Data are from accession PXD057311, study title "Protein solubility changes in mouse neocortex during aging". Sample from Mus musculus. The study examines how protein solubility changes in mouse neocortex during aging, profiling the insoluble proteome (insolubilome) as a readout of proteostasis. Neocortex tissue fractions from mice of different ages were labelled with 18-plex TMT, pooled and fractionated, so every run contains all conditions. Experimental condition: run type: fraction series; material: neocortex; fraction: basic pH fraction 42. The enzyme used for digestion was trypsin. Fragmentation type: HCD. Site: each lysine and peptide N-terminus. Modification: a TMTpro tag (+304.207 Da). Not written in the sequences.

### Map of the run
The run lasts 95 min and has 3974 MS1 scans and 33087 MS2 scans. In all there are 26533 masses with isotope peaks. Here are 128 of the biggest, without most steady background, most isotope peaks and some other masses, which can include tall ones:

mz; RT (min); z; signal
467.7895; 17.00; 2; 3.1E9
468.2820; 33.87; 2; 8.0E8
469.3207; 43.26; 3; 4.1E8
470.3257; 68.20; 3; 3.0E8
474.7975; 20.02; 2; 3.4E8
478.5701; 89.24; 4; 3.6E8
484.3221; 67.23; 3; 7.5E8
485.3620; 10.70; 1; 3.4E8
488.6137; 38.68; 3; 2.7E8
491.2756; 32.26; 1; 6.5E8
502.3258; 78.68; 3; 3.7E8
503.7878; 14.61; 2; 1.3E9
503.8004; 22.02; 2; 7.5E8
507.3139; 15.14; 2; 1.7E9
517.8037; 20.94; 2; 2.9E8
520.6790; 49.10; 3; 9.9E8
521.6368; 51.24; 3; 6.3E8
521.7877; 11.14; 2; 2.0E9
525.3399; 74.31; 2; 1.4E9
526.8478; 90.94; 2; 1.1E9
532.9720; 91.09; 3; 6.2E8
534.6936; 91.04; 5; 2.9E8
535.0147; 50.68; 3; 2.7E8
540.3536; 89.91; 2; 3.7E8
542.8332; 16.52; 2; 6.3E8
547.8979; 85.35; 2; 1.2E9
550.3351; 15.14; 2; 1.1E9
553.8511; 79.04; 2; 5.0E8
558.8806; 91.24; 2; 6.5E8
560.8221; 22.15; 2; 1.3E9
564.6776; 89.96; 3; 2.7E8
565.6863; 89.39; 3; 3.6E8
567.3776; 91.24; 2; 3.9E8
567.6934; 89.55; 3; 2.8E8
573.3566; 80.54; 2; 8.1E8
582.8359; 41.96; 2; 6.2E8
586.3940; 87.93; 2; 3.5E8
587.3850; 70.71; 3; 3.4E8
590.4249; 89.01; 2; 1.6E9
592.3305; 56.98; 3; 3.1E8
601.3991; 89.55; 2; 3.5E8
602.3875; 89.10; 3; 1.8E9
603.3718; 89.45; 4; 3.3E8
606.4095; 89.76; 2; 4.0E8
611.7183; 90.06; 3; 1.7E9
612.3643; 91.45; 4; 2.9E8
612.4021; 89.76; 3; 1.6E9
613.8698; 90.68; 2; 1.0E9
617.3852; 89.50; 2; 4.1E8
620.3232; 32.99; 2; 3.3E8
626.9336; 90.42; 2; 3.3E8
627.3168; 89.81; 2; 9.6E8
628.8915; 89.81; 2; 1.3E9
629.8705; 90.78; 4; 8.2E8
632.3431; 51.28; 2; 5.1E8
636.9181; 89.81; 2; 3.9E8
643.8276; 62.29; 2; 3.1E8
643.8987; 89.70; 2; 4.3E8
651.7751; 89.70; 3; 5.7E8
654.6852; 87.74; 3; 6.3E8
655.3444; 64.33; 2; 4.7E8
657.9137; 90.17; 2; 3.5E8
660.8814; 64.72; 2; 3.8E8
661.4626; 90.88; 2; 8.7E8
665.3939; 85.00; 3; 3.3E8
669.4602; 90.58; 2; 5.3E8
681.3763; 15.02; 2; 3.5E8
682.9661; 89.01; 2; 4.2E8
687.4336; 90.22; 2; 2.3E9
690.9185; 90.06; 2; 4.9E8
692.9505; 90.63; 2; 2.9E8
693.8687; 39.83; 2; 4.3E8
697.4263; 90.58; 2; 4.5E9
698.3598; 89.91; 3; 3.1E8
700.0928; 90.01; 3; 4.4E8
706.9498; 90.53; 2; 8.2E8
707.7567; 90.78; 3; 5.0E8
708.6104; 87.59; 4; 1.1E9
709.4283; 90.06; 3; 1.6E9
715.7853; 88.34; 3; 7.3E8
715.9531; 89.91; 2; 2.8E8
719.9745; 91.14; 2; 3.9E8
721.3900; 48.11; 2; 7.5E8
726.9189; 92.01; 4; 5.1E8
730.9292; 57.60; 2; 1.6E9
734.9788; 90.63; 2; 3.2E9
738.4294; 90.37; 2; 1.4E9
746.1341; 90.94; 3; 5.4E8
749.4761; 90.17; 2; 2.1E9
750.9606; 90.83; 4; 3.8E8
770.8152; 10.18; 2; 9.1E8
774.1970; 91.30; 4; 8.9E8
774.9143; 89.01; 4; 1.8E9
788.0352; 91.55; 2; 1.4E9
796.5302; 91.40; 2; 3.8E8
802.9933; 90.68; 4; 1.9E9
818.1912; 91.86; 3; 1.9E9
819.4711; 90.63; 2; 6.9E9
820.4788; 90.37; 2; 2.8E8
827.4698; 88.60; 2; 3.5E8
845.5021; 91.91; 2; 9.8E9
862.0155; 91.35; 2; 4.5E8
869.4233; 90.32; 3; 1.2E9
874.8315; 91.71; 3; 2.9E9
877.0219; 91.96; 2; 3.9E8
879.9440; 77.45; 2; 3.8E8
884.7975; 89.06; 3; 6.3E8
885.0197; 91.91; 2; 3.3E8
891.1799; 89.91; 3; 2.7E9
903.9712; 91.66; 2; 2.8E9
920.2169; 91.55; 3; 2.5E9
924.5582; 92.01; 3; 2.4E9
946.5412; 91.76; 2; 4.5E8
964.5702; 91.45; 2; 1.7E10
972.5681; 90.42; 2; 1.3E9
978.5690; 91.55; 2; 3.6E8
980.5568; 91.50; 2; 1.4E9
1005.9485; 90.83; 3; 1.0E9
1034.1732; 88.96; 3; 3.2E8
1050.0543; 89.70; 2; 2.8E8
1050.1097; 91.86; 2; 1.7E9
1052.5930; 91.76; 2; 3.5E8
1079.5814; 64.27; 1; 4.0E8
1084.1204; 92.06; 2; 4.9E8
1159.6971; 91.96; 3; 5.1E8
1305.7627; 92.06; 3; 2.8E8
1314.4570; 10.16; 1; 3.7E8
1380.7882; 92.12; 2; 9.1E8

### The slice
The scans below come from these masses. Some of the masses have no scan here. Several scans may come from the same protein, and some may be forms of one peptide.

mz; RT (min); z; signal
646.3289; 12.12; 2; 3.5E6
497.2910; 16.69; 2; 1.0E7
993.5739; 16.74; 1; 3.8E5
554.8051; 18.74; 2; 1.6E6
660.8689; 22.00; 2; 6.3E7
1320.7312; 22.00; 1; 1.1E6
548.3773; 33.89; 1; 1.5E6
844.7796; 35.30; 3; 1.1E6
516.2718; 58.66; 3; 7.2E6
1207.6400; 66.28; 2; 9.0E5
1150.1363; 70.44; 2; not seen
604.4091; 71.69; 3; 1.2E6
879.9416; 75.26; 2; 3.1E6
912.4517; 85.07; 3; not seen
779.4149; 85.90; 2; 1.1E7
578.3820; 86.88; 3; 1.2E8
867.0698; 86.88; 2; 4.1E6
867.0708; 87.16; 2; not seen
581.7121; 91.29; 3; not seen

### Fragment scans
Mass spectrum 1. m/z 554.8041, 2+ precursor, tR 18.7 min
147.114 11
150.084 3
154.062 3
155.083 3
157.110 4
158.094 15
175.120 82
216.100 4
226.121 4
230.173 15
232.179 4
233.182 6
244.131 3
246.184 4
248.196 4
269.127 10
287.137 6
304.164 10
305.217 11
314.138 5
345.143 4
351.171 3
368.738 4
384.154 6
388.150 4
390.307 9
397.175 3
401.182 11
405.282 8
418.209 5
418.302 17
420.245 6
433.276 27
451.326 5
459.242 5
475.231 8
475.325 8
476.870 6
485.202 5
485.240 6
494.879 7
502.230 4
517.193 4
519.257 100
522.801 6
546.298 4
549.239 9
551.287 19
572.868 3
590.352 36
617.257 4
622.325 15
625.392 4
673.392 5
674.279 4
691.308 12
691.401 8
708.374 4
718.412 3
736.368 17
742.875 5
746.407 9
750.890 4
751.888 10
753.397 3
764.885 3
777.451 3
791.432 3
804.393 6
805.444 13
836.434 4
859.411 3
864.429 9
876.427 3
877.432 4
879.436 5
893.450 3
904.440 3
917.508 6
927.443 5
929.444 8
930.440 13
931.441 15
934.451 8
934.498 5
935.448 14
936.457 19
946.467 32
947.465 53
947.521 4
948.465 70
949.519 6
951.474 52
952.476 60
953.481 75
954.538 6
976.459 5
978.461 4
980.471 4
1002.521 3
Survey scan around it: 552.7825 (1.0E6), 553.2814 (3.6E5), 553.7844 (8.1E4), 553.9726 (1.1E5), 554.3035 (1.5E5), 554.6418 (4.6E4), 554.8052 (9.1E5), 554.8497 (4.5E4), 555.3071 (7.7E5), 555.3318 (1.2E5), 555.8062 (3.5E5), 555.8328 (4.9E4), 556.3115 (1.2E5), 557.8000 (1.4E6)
Best candidate: LGDTNER (confidence 99%)
Interpreted peaks: 175.12 (y1); 304.16 (y2); 418.21 (y3); 519.26 (y4); 691.31 (y6); 418.30 (b1); 475.33 (b2); 590.35 (b3); 691.40 (b4); 805.44 (b5); 157.11 (y1-H2O); 158.09 (y1-NH3); 287.14 (y2-NH3); 401.18 (y3-NH3); 502.23 (y4-NH3); 617.26 (y5-NH3); 674.28 (y6-NH3); 673.39 (b4-H2O); 390.31 (a1); 777.45 (a5); 345.14 (internal TNE); 388.15 (internal GDTN); 305.22 (cleaved tag)

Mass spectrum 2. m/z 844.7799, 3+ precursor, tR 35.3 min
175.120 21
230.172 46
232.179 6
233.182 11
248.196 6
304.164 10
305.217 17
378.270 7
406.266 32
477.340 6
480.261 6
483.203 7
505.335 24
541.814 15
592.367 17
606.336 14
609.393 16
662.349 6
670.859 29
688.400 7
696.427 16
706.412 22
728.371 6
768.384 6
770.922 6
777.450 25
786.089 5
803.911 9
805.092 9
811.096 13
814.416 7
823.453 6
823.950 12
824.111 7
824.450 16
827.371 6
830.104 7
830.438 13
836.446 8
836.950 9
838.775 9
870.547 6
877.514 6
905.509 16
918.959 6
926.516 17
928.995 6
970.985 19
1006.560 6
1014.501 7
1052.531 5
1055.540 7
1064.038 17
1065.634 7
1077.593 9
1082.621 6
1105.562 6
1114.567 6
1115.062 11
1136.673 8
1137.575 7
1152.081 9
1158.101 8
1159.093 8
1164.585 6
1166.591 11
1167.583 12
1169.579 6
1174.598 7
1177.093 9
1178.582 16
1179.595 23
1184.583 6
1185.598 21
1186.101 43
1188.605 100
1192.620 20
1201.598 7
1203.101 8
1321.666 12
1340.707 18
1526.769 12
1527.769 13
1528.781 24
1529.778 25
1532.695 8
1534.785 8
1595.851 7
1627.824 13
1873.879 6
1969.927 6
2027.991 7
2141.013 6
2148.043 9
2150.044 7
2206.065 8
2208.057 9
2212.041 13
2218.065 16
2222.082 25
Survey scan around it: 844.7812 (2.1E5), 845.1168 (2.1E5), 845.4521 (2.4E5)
Best candidate: TVSNAQTADEERTESKGT (confidence 99%)
Interpreted peaks: 609.39 (y3); 696.43 (y4); 926.52 (y6); 1082.62 (y7); 541.81 (y7²⁺); 606.34 (y8²⁺); 1340.71 (y9); 670.86 (y9²⁺); 728.37 (y10²⁺); 1526.77 (y11); 1627.82 (y12); 814.42 (y12²⁺); 970.99 (y15²⁺); 2027.99 (y16); 1014.50 (y16²⁺); 1064.04 (y17²⁺); 406.27 (b1); 505.34 (b2); 592.37 (b3); 706.41 (b4); 777.45 (b5); 905.51 (b6); 1006.56 (b7); 1077.59 (b8); 1192.62 (b9); 1321.67 (b10); 803.91 (b12²⁺); 918.96 (b14²⁺); 662.35 (y9-NH3²⁺); 688.40 (b4-H2O); 378.27 (a1); 477.34 (a2); 877.51 (a6); 838.78 (prec-H2O³⁺); 305.22 (cleaved tag); 1527.77 (y11+i); 1528.78 (y11+2i); 1529.78 (y11+3i)

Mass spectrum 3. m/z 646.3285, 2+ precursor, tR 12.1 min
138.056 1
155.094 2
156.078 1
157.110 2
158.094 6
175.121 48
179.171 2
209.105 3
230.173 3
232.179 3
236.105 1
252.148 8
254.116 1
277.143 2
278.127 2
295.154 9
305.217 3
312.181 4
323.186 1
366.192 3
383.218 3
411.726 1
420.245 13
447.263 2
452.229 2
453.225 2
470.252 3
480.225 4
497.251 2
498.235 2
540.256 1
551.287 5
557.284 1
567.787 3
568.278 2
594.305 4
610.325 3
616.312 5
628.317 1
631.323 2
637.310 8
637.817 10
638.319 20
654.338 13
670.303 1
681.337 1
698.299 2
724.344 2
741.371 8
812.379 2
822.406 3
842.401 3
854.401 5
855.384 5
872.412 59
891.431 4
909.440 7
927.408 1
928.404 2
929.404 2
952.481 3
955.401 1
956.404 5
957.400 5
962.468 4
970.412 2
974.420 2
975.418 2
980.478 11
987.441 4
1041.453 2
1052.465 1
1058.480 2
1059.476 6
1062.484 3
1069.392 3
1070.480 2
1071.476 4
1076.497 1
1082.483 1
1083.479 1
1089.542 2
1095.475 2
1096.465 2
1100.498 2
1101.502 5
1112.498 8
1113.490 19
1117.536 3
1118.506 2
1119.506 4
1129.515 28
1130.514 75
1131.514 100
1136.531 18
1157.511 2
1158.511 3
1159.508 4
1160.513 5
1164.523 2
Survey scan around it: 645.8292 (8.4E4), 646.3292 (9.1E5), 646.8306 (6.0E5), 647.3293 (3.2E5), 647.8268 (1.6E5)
Best candidate: DMSPSSAHR (confidence 99%)
Interpreted peaks: 175.12 (y1); 312.18 (y2); 383.22 (y3); 470.25 (y4); 557.28 (y5); 654.34 (y6); 741.37 (y7); 872.41 (y8); 420.25 (b1); 551.29 (b2); 638.32 (b3); 822.41 (b5); 909.44 (b6); 980.48 (b7); 1117.54 (b8); 157.11 (y1-H2O); 158.09 (y1-NH3); 295.15 (y2-NH3); 366.19 (y3-NH3); 453.23 (y4-NH3); 540.26 (y5-NH3); 637.31 (y6-NH3); 724.34 (y7-NH3); 854.40 (y8-H2O); 855.38 (y8-NH3); 891.43 (b6-H2O); 962.47 (b7-H2O); 610.33 (a3); 952.48 (a7); 1089.54 (a8); 637.82 (prec-NH3²⁺); 480.23 (internal PSSAH); 305.22 (cleaved tag)

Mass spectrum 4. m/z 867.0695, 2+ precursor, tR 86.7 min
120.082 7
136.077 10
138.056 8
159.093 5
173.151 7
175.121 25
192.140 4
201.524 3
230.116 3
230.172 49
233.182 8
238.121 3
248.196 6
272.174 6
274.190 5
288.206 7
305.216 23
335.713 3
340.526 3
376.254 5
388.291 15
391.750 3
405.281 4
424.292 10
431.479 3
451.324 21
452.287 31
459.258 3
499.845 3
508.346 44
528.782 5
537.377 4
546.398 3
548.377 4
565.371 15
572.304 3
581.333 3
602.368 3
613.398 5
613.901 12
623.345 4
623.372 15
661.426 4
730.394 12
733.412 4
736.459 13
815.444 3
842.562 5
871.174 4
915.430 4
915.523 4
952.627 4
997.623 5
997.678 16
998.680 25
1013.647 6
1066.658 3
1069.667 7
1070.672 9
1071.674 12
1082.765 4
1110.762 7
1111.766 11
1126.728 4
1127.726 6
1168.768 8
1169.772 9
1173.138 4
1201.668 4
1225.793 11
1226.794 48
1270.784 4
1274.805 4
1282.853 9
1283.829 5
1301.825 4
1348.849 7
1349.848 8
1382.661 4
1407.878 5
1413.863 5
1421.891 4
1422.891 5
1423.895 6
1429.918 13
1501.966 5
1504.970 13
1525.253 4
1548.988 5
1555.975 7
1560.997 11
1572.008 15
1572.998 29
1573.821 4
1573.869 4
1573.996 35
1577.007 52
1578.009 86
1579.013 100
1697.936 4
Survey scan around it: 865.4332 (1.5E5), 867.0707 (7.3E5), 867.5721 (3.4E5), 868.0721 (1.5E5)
Best candidate: FIKIDGK (confidence 99%)
Interpreted peaks: 451.32 (y1); 508.35 (y2); 623.37 (y3); 736.46 (y4); 1168.77 (y5); 452.29 (b1); 565.37 (b2); 997.68 (b3); 1110.76 (b4); 1225.79 (b5); 613.40 (b5²⁺); 424.29 (a1); 537.38 (a2); 1082.77 (a4); 120.08 (imm. F); 305.22 (cleaved tag); 1169.77 (y5+i)

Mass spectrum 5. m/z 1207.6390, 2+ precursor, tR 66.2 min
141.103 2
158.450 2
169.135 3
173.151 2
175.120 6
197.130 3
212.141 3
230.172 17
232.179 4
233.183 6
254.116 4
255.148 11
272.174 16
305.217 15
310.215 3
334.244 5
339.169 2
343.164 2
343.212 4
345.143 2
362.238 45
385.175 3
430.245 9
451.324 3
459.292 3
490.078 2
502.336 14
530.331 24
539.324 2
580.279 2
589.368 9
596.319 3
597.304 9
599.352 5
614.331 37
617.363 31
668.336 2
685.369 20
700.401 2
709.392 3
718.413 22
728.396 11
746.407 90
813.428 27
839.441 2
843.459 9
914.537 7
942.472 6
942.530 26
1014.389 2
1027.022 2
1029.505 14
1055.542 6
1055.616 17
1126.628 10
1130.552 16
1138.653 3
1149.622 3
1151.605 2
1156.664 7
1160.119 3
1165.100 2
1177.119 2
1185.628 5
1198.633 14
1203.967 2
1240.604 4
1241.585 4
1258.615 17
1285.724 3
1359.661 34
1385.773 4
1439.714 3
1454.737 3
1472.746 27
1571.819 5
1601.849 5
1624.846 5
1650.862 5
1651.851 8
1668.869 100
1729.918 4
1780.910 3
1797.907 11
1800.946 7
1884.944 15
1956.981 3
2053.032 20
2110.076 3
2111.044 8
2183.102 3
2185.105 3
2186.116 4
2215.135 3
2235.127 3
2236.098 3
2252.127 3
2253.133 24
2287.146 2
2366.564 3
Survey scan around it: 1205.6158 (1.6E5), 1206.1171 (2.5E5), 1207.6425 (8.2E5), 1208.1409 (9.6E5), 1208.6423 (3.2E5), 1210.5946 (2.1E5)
Best candidate: GPASEPVLTQTSEQAPSSAPR (confidence 99%)
Interpreted peaks: 175.12 (y1); 272.17 (y2); 343.21 (y3); 430.25 (y4); 614.33 (y6); 685.37 (y7); 813.43 (y8); 942.47 (y9); 1029.51 (y10); 1130.55 (y11); 1258.62 (y12); 1359.66 (y13); 1472.75 (y14); 1571.82 (y15); 1668.87 (y16); 1797.91 (y17); 1884.94 (y18); 2053.03 (y20); 1027.02 (y20²⁺); 362.24 (b1); 459.29 (b2); 530.33 (b3); 617.36 (b4); 746.41 (b5); 843.46 (b6); 942.53 (b7); 1055.62 (b8); 1156.66 (b9); 1385.77 (b11); 1601.85 (b13); 1729.92 (b14); 1800.95 (b15); 255.15 (y2-NH3); 596.32 (y6-H2O); 597.30 (y6-NH3); 668.34 (y7-NH3); 1240.60 (y12-H2O); 1241.59 (y12-NH3); 1454.74 (y14-H2O); 1650.86 (y16-H2O); 1651.85 (y16-NH3); 599.35 (b4-H2O); 728.40 (b5-H2O); 1138.65 (b9-H2O); 334.24 (a1); 502.34 (a3); 589.37 (a4); 718.41 (a5); 914.54 (a7); 1198.63 (prec-H2O²⁺); 169.14 (internal PV-CO); 197.13 (internal PV); 310.22 (internal PVL); 343.16 (internal APSS); 345.14 (internal SEQ); 385.18 (internal PASE); 539.32 (internal PVLTQ); 305.22 (cleaved tag)

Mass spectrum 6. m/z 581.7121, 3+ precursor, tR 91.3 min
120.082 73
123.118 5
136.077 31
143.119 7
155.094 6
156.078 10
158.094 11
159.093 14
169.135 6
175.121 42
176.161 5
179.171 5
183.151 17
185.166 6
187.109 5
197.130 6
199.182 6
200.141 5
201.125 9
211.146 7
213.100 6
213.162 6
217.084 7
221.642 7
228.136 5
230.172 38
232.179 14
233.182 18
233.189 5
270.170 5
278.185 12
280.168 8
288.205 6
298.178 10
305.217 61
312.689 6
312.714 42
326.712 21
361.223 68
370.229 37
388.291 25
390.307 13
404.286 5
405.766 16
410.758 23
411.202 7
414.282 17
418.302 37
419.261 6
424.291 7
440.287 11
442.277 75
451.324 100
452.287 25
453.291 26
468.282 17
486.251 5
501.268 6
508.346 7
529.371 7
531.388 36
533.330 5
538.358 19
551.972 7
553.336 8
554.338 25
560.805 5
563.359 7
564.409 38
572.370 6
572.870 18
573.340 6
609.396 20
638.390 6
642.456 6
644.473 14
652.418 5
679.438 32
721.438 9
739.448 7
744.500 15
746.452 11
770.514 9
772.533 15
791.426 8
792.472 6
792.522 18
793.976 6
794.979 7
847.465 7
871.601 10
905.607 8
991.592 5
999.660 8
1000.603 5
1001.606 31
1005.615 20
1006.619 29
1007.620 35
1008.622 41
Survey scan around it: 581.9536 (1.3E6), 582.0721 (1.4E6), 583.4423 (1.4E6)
Best candidate: HPLSVLLDLK (confidence 99%)
Interpreted peaks: 451.32 (y1); 564.41 (y2); 679.44 (y3); 792.52 (y4); 905.61 (y5); 442.28 (b1); 221.64 (b1²⁺); 270.17 (b2²⁺); 652.42 (b3); 326.71 (b3²⁺); 739.45 (b4); 370.23 (b4²⁺); 721.44 (b4-H2O); 361.22 (b4-H2O²⁺); 410.76 (b5-H2O²⁺); 414.28 (a1); 280.17 (internal PLS-H2O); 298.18 (internal PLS); 305.22 (cleaved tag)

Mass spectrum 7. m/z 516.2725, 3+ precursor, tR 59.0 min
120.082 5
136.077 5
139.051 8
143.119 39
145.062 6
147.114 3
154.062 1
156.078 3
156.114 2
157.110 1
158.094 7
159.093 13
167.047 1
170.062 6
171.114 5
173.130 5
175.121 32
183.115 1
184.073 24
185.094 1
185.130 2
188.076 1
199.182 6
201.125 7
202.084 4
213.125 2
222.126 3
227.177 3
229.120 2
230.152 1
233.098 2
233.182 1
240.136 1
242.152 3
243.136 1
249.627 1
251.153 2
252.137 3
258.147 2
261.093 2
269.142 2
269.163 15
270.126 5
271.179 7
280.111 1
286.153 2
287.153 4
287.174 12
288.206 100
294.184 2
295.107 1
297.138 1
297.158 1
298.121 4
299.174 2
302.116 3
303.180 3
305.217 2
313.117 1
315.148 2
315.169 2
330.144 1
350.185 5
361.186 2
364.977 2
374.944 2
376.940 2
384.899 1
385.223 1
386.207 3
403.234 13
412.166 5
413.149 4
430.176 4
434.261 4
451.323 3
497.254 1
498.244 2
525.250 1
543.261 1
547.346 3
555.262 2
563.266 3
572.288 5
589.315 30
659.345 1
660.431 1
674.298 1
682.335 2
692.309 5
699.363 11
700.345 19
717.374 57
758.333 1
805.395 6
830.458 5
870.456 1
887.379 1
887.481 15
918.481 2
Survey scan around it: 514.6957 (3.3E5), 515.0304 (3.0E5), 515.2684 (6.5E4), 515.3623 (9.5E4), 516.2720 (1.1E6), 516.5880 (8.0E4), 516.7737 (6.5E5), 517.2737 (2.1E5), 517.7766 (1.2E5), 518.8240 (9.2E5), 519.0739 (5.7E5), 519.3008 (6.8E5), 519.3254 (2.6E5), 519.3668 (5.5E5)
Best candidate: ELLEEMHGER (confidence 90%)
Interpreted peaks: 175.12 (y1); 361.19 (y3); 498.24 (y4); 249.63 (y4²⁺); 315.15 (y5²⁺); 758.33 (y6); 887.38 (y7); 434.26 (b1); 547.35 (b2); 660.43 (b3); 157.11 (y1-H2O); 158.09 (y1-NH3); 286.15 (y2-H2O); 305.22 (cleaved tag)

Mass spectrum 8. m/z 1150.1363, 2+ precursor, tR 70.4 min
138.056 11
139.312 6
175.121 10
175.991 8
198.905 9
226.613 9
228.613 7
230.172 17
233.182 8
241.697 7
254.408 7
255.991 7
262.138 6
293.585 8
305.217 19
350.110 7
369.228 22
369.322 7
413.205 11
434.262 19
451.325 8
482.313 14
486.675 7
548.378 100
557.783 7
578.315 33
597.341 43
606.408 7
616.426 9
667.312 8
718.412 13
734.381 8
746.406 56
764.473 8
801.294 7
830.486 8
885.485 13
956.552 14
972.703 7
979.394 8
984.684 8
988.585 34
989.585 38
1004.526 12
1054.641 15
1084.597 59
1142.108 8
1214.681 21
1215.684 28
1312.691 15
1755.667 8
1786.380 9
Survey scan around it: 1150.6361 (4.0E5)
Best candidate: EGSPAPLEPEPGASQPK (confidence 99%)
Interpreted peaks: 451.33 (y1); 548.38 (y2); 988.59 (y7); 1214.68 (y9); 434.26 (b1); 578.32 (b3); 746.41 (b5); 956.55 (b7); 718.41 (a5); 305.22 (cleaved tag); 989.59 (y7+i); 1215.68 (y9+i)

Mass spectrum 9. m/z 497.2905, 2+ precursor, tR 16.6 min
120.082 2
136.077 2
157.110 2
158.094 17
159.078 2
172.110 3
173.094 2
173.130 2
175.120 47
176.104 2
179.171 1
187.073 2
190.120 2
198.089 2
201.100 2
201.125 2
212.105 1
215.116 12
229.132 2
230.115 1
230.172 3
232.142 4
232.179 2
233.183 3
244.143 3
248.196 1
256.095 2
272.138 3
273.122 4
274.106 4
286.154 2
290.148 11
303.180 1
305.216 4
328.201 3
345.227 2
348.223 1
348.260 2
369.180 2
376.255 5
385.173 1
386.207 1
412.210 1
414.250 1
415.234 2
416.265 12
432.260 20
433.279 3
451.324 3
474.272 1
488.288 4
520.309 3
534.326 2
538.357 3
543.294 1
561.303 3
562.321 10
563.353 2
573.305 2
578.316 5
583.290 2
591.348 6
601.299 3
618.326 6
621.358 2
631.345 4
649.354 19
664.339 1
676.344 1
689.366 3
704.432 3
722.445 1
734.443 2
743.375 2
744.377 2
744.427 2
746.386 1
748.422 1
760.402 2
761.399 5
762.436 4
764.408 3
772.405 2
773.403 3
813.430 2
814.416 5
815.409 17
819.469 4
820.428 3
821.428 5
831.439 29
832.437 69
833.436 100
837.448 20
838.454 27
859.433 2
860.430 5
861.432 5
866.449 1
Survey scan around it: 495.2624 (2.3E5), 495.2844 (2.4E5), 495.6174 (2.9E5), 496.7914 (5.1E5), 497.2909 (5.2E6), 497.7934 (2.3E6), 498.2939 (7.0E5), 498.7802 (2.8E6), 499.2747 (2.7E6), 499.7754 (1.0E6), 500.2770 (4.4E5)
Best candidate: AGESLGR (confidence 99%)
Interpreted peaks: 175.12 (y1); 232.14 (y2); 345.23 (y3); 432.26 (y4); 561.30 (y5); 618.33 (y6); 376.26 (b1); 433.28 (b2); 562.32 (b3); 649.35 (b4); 762.44 (b5); 157.11 (y1-H2O); 158.09 (y1-NH3); 215.12 (y2-NH3); 328.20 (y3-NH3); 414.25 (y4-H2O); 415.23 (y4-NH3); 543.29 (y5-H2O); 601.30 (y6-NH3); 631.35 (b4-H2O); 744.43 (b5-H2O); 348.26 (a1); 534.33 (a3); 621.36 (a4); 734.44 (a5); 488.29 (prec-H2O²⁺); 256.10 (internal GES-H2O); 274.11 (internal GES); 305.22 (cleaved tag)

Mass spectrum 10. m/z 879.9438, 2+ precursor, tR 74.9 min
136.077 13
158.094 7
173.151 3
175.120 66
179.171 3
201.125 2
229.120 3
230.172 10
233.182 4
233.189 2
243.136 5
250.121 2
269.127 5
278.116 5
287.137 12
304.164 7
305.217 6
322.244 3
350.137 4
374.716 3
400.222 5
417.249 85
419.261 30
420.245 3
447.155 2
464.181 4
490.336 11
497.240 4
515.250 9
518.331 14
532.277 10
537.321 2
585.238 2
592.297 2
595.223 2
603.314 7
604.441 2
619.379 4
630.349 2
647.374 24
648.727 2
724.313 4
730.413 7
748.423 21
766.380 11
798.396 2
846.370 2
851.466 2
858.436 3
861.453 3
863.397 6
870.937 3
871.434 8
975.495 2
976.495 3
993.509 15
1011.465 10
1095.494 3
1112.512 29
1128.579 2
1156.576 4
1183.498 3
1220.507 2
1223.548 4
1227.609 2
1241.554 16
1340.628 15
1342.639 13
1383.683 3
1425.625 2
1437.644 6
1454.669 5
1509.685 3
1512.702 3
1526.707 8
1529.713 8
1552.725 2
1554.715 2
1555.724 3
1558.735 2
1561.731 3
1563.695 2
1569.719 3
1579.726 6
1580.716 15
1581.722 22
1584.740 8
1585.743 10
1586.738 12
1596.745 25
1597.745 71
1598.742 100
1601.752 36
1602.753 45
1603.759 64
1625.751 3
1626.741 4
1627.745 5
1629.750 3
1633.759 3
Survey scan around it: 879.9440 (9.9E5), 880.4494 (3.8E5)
Best candidate: NVETMNYADIER (confidence 99%)
Interpreted peaks: 175.12 (y1); 304.16 (y2); 417.25 (y3); 532.28 (y4); 603.31 (y5); 766.38 (y6); 1011.47 (y8); 1112.51 (y9); 1241.55 (y10); 1340.63 (y11); 419.26 (b1); 518.33 (b2); 647.37 (b3); 748.42 (b4); 993.51 (b6); 1156.58 (b7); 1227.61 (b8); 1342.64 (b9); 158.09 (y1-NH3); 287.14 (y2-NH3); 400.22 (y3-NH3); 515.25 (y4-NH3); 863.40 (y7-NH3); 1095.49 (y9-NH3); 1223.55 (y10-H2O); 630.35 (b3-NH3); 730.41 (b4-H2O); 861.45 (b5-H2O); 975.50 (b6-H2O); 490.34 (a2); 619.38 (a3); 1128.58 (a7); 870.94 (prec-H2O²⁺); 871.43 (prec-NH3²⁺); 201.13 (internal VE-CO); 229.12 (internal VE); 243.14 (internal IE); 250.12 (internal NY-CO); 278.12 (internal NY); 350.14 (internal YAD); 464.18 (internal NYAD); 136.08 (imm. Y); 305.22 (cleaved tag); 976.50 (b6-H2O+i)

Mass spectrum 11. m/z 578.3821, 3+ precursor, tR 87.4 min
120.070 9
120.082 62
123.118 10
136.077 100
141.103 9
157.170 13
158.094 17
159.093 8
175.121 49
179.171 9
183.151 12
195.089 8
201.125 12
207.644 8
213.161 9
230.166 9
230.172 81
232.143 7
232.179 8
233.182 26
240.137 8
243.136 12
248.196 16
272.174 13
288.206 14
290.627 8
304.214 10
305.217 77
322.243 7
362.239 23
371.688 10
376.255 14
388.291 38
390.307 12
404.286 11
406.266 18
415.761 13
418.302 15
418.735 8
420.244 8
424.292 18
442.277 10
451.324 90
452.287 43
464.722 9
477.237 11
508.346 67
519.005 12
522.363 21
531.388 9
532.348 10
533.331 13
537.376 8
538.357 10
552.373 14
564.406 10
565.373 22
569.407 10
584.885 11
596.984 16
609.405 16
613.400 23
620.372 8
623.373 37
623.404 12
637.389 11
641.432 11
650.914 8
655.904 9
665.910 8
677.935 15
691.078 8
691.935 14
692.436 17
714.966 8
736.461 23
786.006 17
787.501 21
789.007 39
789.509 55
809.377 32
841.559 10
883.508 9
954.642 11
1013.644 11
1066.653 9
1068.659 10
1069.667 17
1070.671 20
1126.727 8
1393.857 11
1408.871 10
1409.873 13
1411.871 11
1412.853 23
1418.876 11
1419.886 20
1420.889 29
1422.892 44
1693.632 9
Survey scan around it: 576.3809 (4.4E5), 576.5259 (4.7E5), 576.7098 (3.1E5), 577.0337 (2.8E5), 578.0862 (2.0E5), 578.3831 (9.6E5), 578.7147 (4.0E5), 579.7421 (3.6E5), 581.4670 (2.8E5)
Same neutral mass as scan 4, at another charge. Recurring here: scan 4's b1, b2, b5²⁺, y1, y2, y3 and y4.
Best candidate: FIKIDGK (confidence 99%)
Interpreted peaks: 451.32 (y1); 508.35 (y2); 623.37 (y3); 736.46 (y4); 584.89 (y5²⁺); 641.43 (y6²⁺); 452.29 (b1); 565.37 (b2); 613.40 (b5²⁺); 424.29 (a1); 537.38 (a2); 120.08 (imm. F); 305.22 (cleaved tag)

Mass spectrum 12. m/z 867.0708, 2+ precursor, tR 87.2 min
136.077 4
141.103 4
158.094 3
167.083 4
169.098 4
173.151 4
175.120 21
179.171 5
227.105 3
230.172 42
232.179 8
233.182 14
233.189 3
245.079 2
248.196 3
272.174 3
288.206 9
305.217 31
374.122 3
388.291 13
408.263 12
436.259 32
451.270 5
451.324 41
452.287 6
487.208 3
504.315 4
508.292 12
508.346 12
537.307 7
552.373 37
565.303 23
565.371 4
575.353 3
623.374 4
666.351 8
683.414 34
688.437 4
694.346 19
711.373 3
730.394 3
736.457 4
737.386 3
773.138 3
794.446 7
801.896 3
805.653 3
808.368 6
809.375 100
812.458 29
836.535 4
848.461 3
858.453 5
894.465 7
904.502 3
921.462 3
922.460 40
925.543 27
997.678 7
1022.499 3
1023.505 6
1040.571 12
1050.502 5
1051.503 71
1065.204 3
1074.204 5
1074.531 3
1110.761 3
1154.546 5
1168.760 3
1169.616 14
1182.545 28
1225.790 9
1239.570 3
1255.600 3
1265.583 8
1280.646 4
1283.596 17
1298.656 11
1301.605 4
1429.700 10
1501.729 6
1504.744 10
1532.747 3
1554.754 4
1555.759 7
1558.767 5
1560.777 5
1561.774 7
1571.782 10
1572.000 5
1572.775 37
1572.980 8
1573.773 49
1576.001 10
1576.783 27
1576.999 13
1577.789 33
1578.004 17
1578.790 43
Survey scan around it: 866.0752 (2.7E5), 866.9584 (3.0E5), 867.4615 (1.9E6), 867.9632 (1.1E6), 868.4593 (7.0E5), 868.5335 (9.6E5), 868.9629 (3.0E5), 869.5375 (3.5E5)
The same neutral mass as scan 11, at another charge and at about the same time. Shared peaks include scan 11's b1, b2, y1, y2, y3 and y4.
Best candidate: FIKIDGK (confidence 90%)
Interpreted peaks: 451.32 (y1); 508.35 (y2); 623.37 (y3); 736.46 (y4); 1168.76 (y5); 452.29 (b1); 565.37 (b2); 997.68 (b3); 1110.76 (b4); 1225.79 (b5); 305.22 (cleaved tag)

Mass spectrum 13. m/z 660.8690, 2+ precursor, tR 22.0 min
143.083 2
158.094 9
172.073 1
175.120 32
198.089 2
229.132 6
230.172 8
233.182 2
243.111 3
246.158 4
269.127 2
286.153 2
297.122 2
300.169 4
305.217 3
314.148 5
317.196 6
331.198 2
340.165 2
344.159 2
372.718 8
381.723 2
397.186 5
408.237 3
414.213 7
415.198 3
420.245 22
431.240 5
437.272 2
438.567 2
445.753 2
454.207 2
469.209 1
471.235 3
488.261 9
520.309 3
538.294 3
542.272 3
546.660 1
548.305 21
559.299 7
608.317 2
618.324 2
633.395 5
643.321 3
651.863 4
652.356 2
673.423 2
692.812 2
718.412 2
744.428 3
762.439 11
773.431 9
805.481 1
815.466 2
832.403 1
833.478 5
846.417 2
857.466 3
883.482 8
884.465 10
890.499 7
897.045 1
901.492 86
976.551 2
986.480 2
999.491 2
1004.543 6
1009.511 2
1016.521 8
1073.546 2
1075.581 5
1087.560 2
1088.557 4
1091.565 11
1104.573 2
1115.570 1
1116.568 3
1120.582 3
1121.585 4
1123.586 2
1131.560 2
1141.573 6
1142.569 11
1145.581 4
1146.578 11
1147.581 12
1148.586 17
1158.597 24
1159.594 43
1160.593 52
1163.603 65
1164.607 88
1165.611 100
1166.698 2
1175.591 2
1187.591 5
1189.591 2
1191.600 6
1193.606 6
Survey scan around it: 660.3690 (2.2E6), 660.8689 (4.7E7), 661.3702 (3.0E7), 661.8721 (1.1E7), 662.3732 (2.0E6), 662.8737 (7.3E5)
Best candidate: DQITAGNAAR (confidence 99%)
Interpreted peaks: 175.12 (y1); 246.16 (y2); 317.20 (y3); 431.24 (y4); 488.26 (y5); 559.30 (y6); 773.43 (y8); 901.49 (y9); 420.25 (b1); 548.31 (b2); 762.44 (b4); 833.48 (b5); 890.50 (b6); 1004.54 (b7); 1075.58 (b8); 158.09 (y1-NH3); 229.13 (y2-NH3); 300.17 (y3-NH3); 414.21 (y4-NH3); 471.24 (y5-NH3); 542.27 (y6-NH3); 643.32 (y7-NH3); 883.48 (y9-H2O); 884.47 (y9-NH3); 744.43 (b4-H2O); 815.47 (b5-H2O); 520.31 (a2); 633.40 (a3); 805.48 (a5); 976.55 (a7); 651.86 (prec-H2O²⁺); 652.36 (prec-NH3²⁺); 243.11 (internal AGN); 314.15 (internal AGNA); 344.16 (internal TAGN); 305.22 (cleaved tag)

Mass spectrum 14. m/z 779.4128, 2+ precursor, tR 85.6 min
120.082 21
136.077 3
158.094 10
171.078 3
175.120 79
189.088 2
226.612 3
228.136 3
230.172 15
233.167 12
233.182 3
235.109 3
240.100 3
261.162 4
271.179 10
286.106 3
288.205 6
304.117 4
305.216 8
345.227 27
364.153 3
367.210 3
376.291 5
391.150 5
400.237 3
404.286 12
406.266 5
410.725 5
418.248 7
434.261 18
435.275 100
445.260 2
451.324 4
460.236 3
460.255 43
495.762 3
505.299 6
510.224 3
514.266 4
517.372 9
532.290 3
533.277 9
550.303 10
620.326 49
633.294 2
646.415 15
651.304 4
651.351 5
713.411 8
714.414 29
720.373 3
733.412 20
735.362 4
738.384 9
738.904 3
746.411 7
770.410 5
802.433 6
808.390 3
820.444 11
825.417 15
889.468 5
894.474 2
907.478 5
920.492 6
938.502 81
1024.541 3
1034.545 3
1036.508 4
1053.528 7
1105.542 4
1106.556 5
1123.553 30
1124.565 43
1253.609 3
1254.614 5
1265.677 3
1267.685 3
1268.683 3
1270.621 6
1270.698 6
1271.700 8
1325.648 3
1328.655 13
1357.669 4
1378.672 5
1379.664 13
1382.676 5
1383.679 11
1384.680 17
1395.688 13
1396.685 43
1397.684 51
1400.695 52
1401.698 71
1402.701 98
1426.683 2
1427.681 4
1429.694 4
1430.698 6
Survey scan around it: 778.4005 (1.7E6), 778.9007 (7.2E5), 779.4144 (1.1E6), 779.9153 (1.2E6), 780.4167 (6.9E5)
Best candidate: EADISSTDFIR (confidence 99%)
Interpreted peaks: 175.12 (y1); 288.21 (y2); 435.28 (y3); 550.30 (y4); 651.35 (y5); 738.38 (y6); 825.42 (y7); 938.50 (y8); 1053.53 (y9); 1124.57 (y10); 434.26 (b1); 505.30 (b2); 620.33 (b3); 733.41 (b4); 820.44 (b5); 907.48 (b6); 1123.55 (b8); 1270.62 (b9); 158.09 (y1-NH3); 271.18 (y2-NH3); 418.25 (y3-NH3); 532.29 (y4-H2O); 533.28 (y4-NH3); 720.37 (y6-H2O); 808.39 (y7-NH3); 920.49 (y8-H2O); 1036.51 (y9-NH3); 1106.56 (y10-H2O); 802.43 (b5-H2O); 889.47 (b6-H2O); 1105.54 (b8-H2O); 406.27 (a1); 770.41 (prec-H2O²⁺); 171.08 (internal ST-H2O); 189.09 (internal ST); 233.17 (internal FI-CO); 261.16 (internal FI); 286.11 (internal STD-H2O); 304.12 (internal STD); 364.15 (internal TDF); 391.15 (internal SSTD); 120.08 (imm. F); 305.22 (cleaved tag)

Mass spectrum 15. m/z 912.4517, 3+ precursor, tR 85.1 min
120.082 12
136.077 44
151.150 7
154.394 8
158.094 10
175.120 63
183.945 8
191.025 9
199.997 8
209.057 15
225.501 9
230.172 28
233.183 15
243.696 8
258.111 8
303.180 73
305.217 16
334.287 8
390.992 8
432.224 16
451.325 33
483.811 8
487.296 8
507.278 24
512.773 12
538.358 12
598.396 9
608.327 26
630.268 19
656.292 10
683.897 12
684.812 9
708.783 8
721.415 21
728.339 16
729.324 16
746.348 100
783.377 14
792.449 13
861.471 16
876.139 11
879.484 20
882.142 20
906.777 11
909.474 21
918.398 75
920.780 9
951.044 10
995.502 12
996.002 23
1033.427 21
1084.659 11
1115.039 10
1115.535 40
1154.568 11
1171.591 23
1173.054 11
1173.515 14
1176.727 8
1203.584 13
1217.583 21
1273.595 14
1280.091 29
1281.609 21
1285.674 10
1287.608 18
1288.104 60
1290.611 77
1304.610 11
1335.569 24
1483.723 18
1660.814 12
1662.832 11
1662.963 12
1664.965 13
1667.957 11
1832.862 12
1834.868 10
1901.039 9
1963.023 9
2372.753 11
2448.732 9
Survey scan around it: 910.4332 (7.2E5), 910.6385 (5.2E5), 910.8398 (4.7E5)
Best candidate: SDTIASYELVYRDGDQGEEQR (confidence 99%)
Interpreted peaks: 175.12 (y1); 303.18 (y2); 432.22 (y3); 746.35 (y6); 918.40 (y8); 1033.43 (y9); 1115.04 (y19²⁺); 507.28 (b2); 608.33 (b3); 721.42 (b4); 792.45 (b5); 879.48 (b6); 1171.59 (b8); 909.47 (b13²⁺); 995.50 (b15²⁺); 158.09 (y1-NH3); 728.34 (y6-H2O); 729.32 (y6-NH3); 1335.57 (y11-NH3); 861.47 (b6-H2O); 906.78 (prec-NH3³⁺); 258.11 (internal EQ); 136.08 (imm. Y); 305.22 (cleaved tag); 996.00 (b15²⁺+i)

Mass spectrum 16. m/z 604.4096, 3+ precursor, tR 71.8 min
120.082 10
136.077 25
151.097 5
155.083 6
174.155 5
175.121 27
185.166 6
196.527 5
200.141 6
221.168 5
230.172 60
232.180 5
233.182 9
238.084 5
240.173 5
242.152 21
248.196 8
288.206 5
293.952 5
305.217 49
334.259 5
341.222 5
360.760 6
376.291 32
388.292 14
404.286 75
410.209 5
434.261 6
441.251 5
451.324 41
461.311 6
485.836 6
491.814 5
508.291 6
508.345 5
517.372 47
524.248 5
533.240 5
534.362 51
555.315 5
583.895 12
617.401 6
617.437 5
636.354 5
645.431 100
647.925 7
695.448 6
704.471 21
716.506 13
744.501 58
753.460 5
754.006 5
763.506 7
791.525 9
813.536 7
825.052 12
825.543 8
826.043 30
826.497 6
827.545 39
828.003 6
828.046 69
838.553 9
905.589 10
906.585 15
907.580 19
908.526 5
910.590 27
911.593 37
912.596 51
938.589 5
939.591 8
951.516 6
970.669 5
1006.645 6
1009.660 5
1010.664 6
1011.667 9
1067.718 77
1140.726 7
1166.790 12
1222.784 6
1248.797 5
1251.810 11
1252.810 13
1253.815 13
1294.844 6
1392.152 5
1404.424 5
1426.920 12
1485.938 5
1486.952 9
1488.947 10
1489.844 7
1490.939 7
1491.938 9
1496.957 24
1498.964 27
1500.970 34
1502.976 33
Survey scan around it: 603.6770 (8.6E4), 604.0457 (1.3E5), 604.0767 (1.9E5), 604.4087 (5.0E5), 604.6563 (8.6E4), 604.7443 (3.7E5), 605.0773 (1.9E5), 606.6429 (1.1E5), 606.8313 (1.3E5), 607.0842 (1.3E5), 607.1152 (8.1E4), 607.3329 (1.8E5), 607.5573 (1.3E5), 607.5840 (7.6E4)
Best candidate: VIQVPSKK (confidence 99%)
Interpreted peaks: 451.32 (y1); 970.67 (y3); 485.84 (y3²⁺); 1067.72 (y4); 534.36 (y4²⁺); 1166.79 (y5); 583.90 (y5²⁺); 1294.84 (y6); 647.93 (y6²⁺); 704.47 (y7²⁺); 404.29 (b1); 517.37 (b2); 645.43 (b3); 744.50 (b4); 376.29 (a1); 617.44 (a3); 716.51 (a4); 341.22 (internal IQV); 617.40 (internal PSK); 305.22 (cleaved tag)

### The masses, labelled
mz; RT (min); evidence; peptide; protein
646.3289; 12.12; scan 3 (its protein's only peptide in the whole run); DMSPSSAHR; Ntng2 (rests on one peptide)
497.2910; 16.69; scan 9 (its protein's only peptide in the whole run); AGESLGR; Ajm1 (rests on one peptide)
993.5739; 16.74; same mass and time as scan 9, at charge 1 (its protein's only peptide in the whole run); AGESLGR; Ajm1 (rests on one peptide)
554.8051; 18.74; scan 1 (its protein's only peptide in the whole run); LGDTNER; Mrpl17 (rests on one peptide)
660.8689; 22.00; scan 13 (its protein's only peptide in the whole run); DQITAGNAAR; Paics (rests on one peptide)
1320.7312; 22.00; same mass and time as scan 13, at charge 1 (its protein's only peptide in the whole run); DQITAGNAAR; Paics (rests on one peptide)
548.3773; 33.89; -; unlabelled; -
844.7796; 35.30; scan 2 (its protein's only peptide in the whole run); TVSNAQTADEERTESKGT; Mchr1 (rests on one peptide)
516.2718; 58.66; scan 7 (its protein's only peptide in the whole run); ELLEEMHGER; Tgfb3 (rests on one peptide)
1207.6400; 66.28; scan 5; GPASEPVLTQTSEQAPSSAPR; Ptprd
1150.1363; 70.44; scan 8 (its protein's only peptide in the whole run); EGSPAPLEPEPGASQPK; Foxk2 (rests on one peptide)
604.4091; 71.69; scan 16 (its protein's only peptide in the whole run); VIQVPSKK; Selenbp1 (or a close relative) (rests on one peptide)
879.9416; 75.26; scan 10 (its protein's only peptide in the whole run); NVETMNYADIER; Dlst (rests on one peptide)
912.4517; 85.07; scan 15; SDTIASYELVYRDGDQGEEQR; Ptprd
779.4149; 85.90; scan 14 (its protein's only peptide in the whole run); EADISSTDFIR; Mars2 (rests on one peptide)
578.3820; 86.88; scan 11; FIKIDGK; Rps4x
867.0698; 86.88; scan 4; FIKIDGK; Rps4x
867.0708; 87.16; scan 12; FIKIDGK; Rps4x
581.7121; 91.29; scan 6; HPLSVLLDLK; Thoc5

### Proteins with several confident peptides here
- Scans 5 and 15: 2 peptides of Receptor-type tyrosine-protein phosphatase delta (Ptprd, Q64487). These scans cover residues 402-422 and 541-561 of its 1912 residues.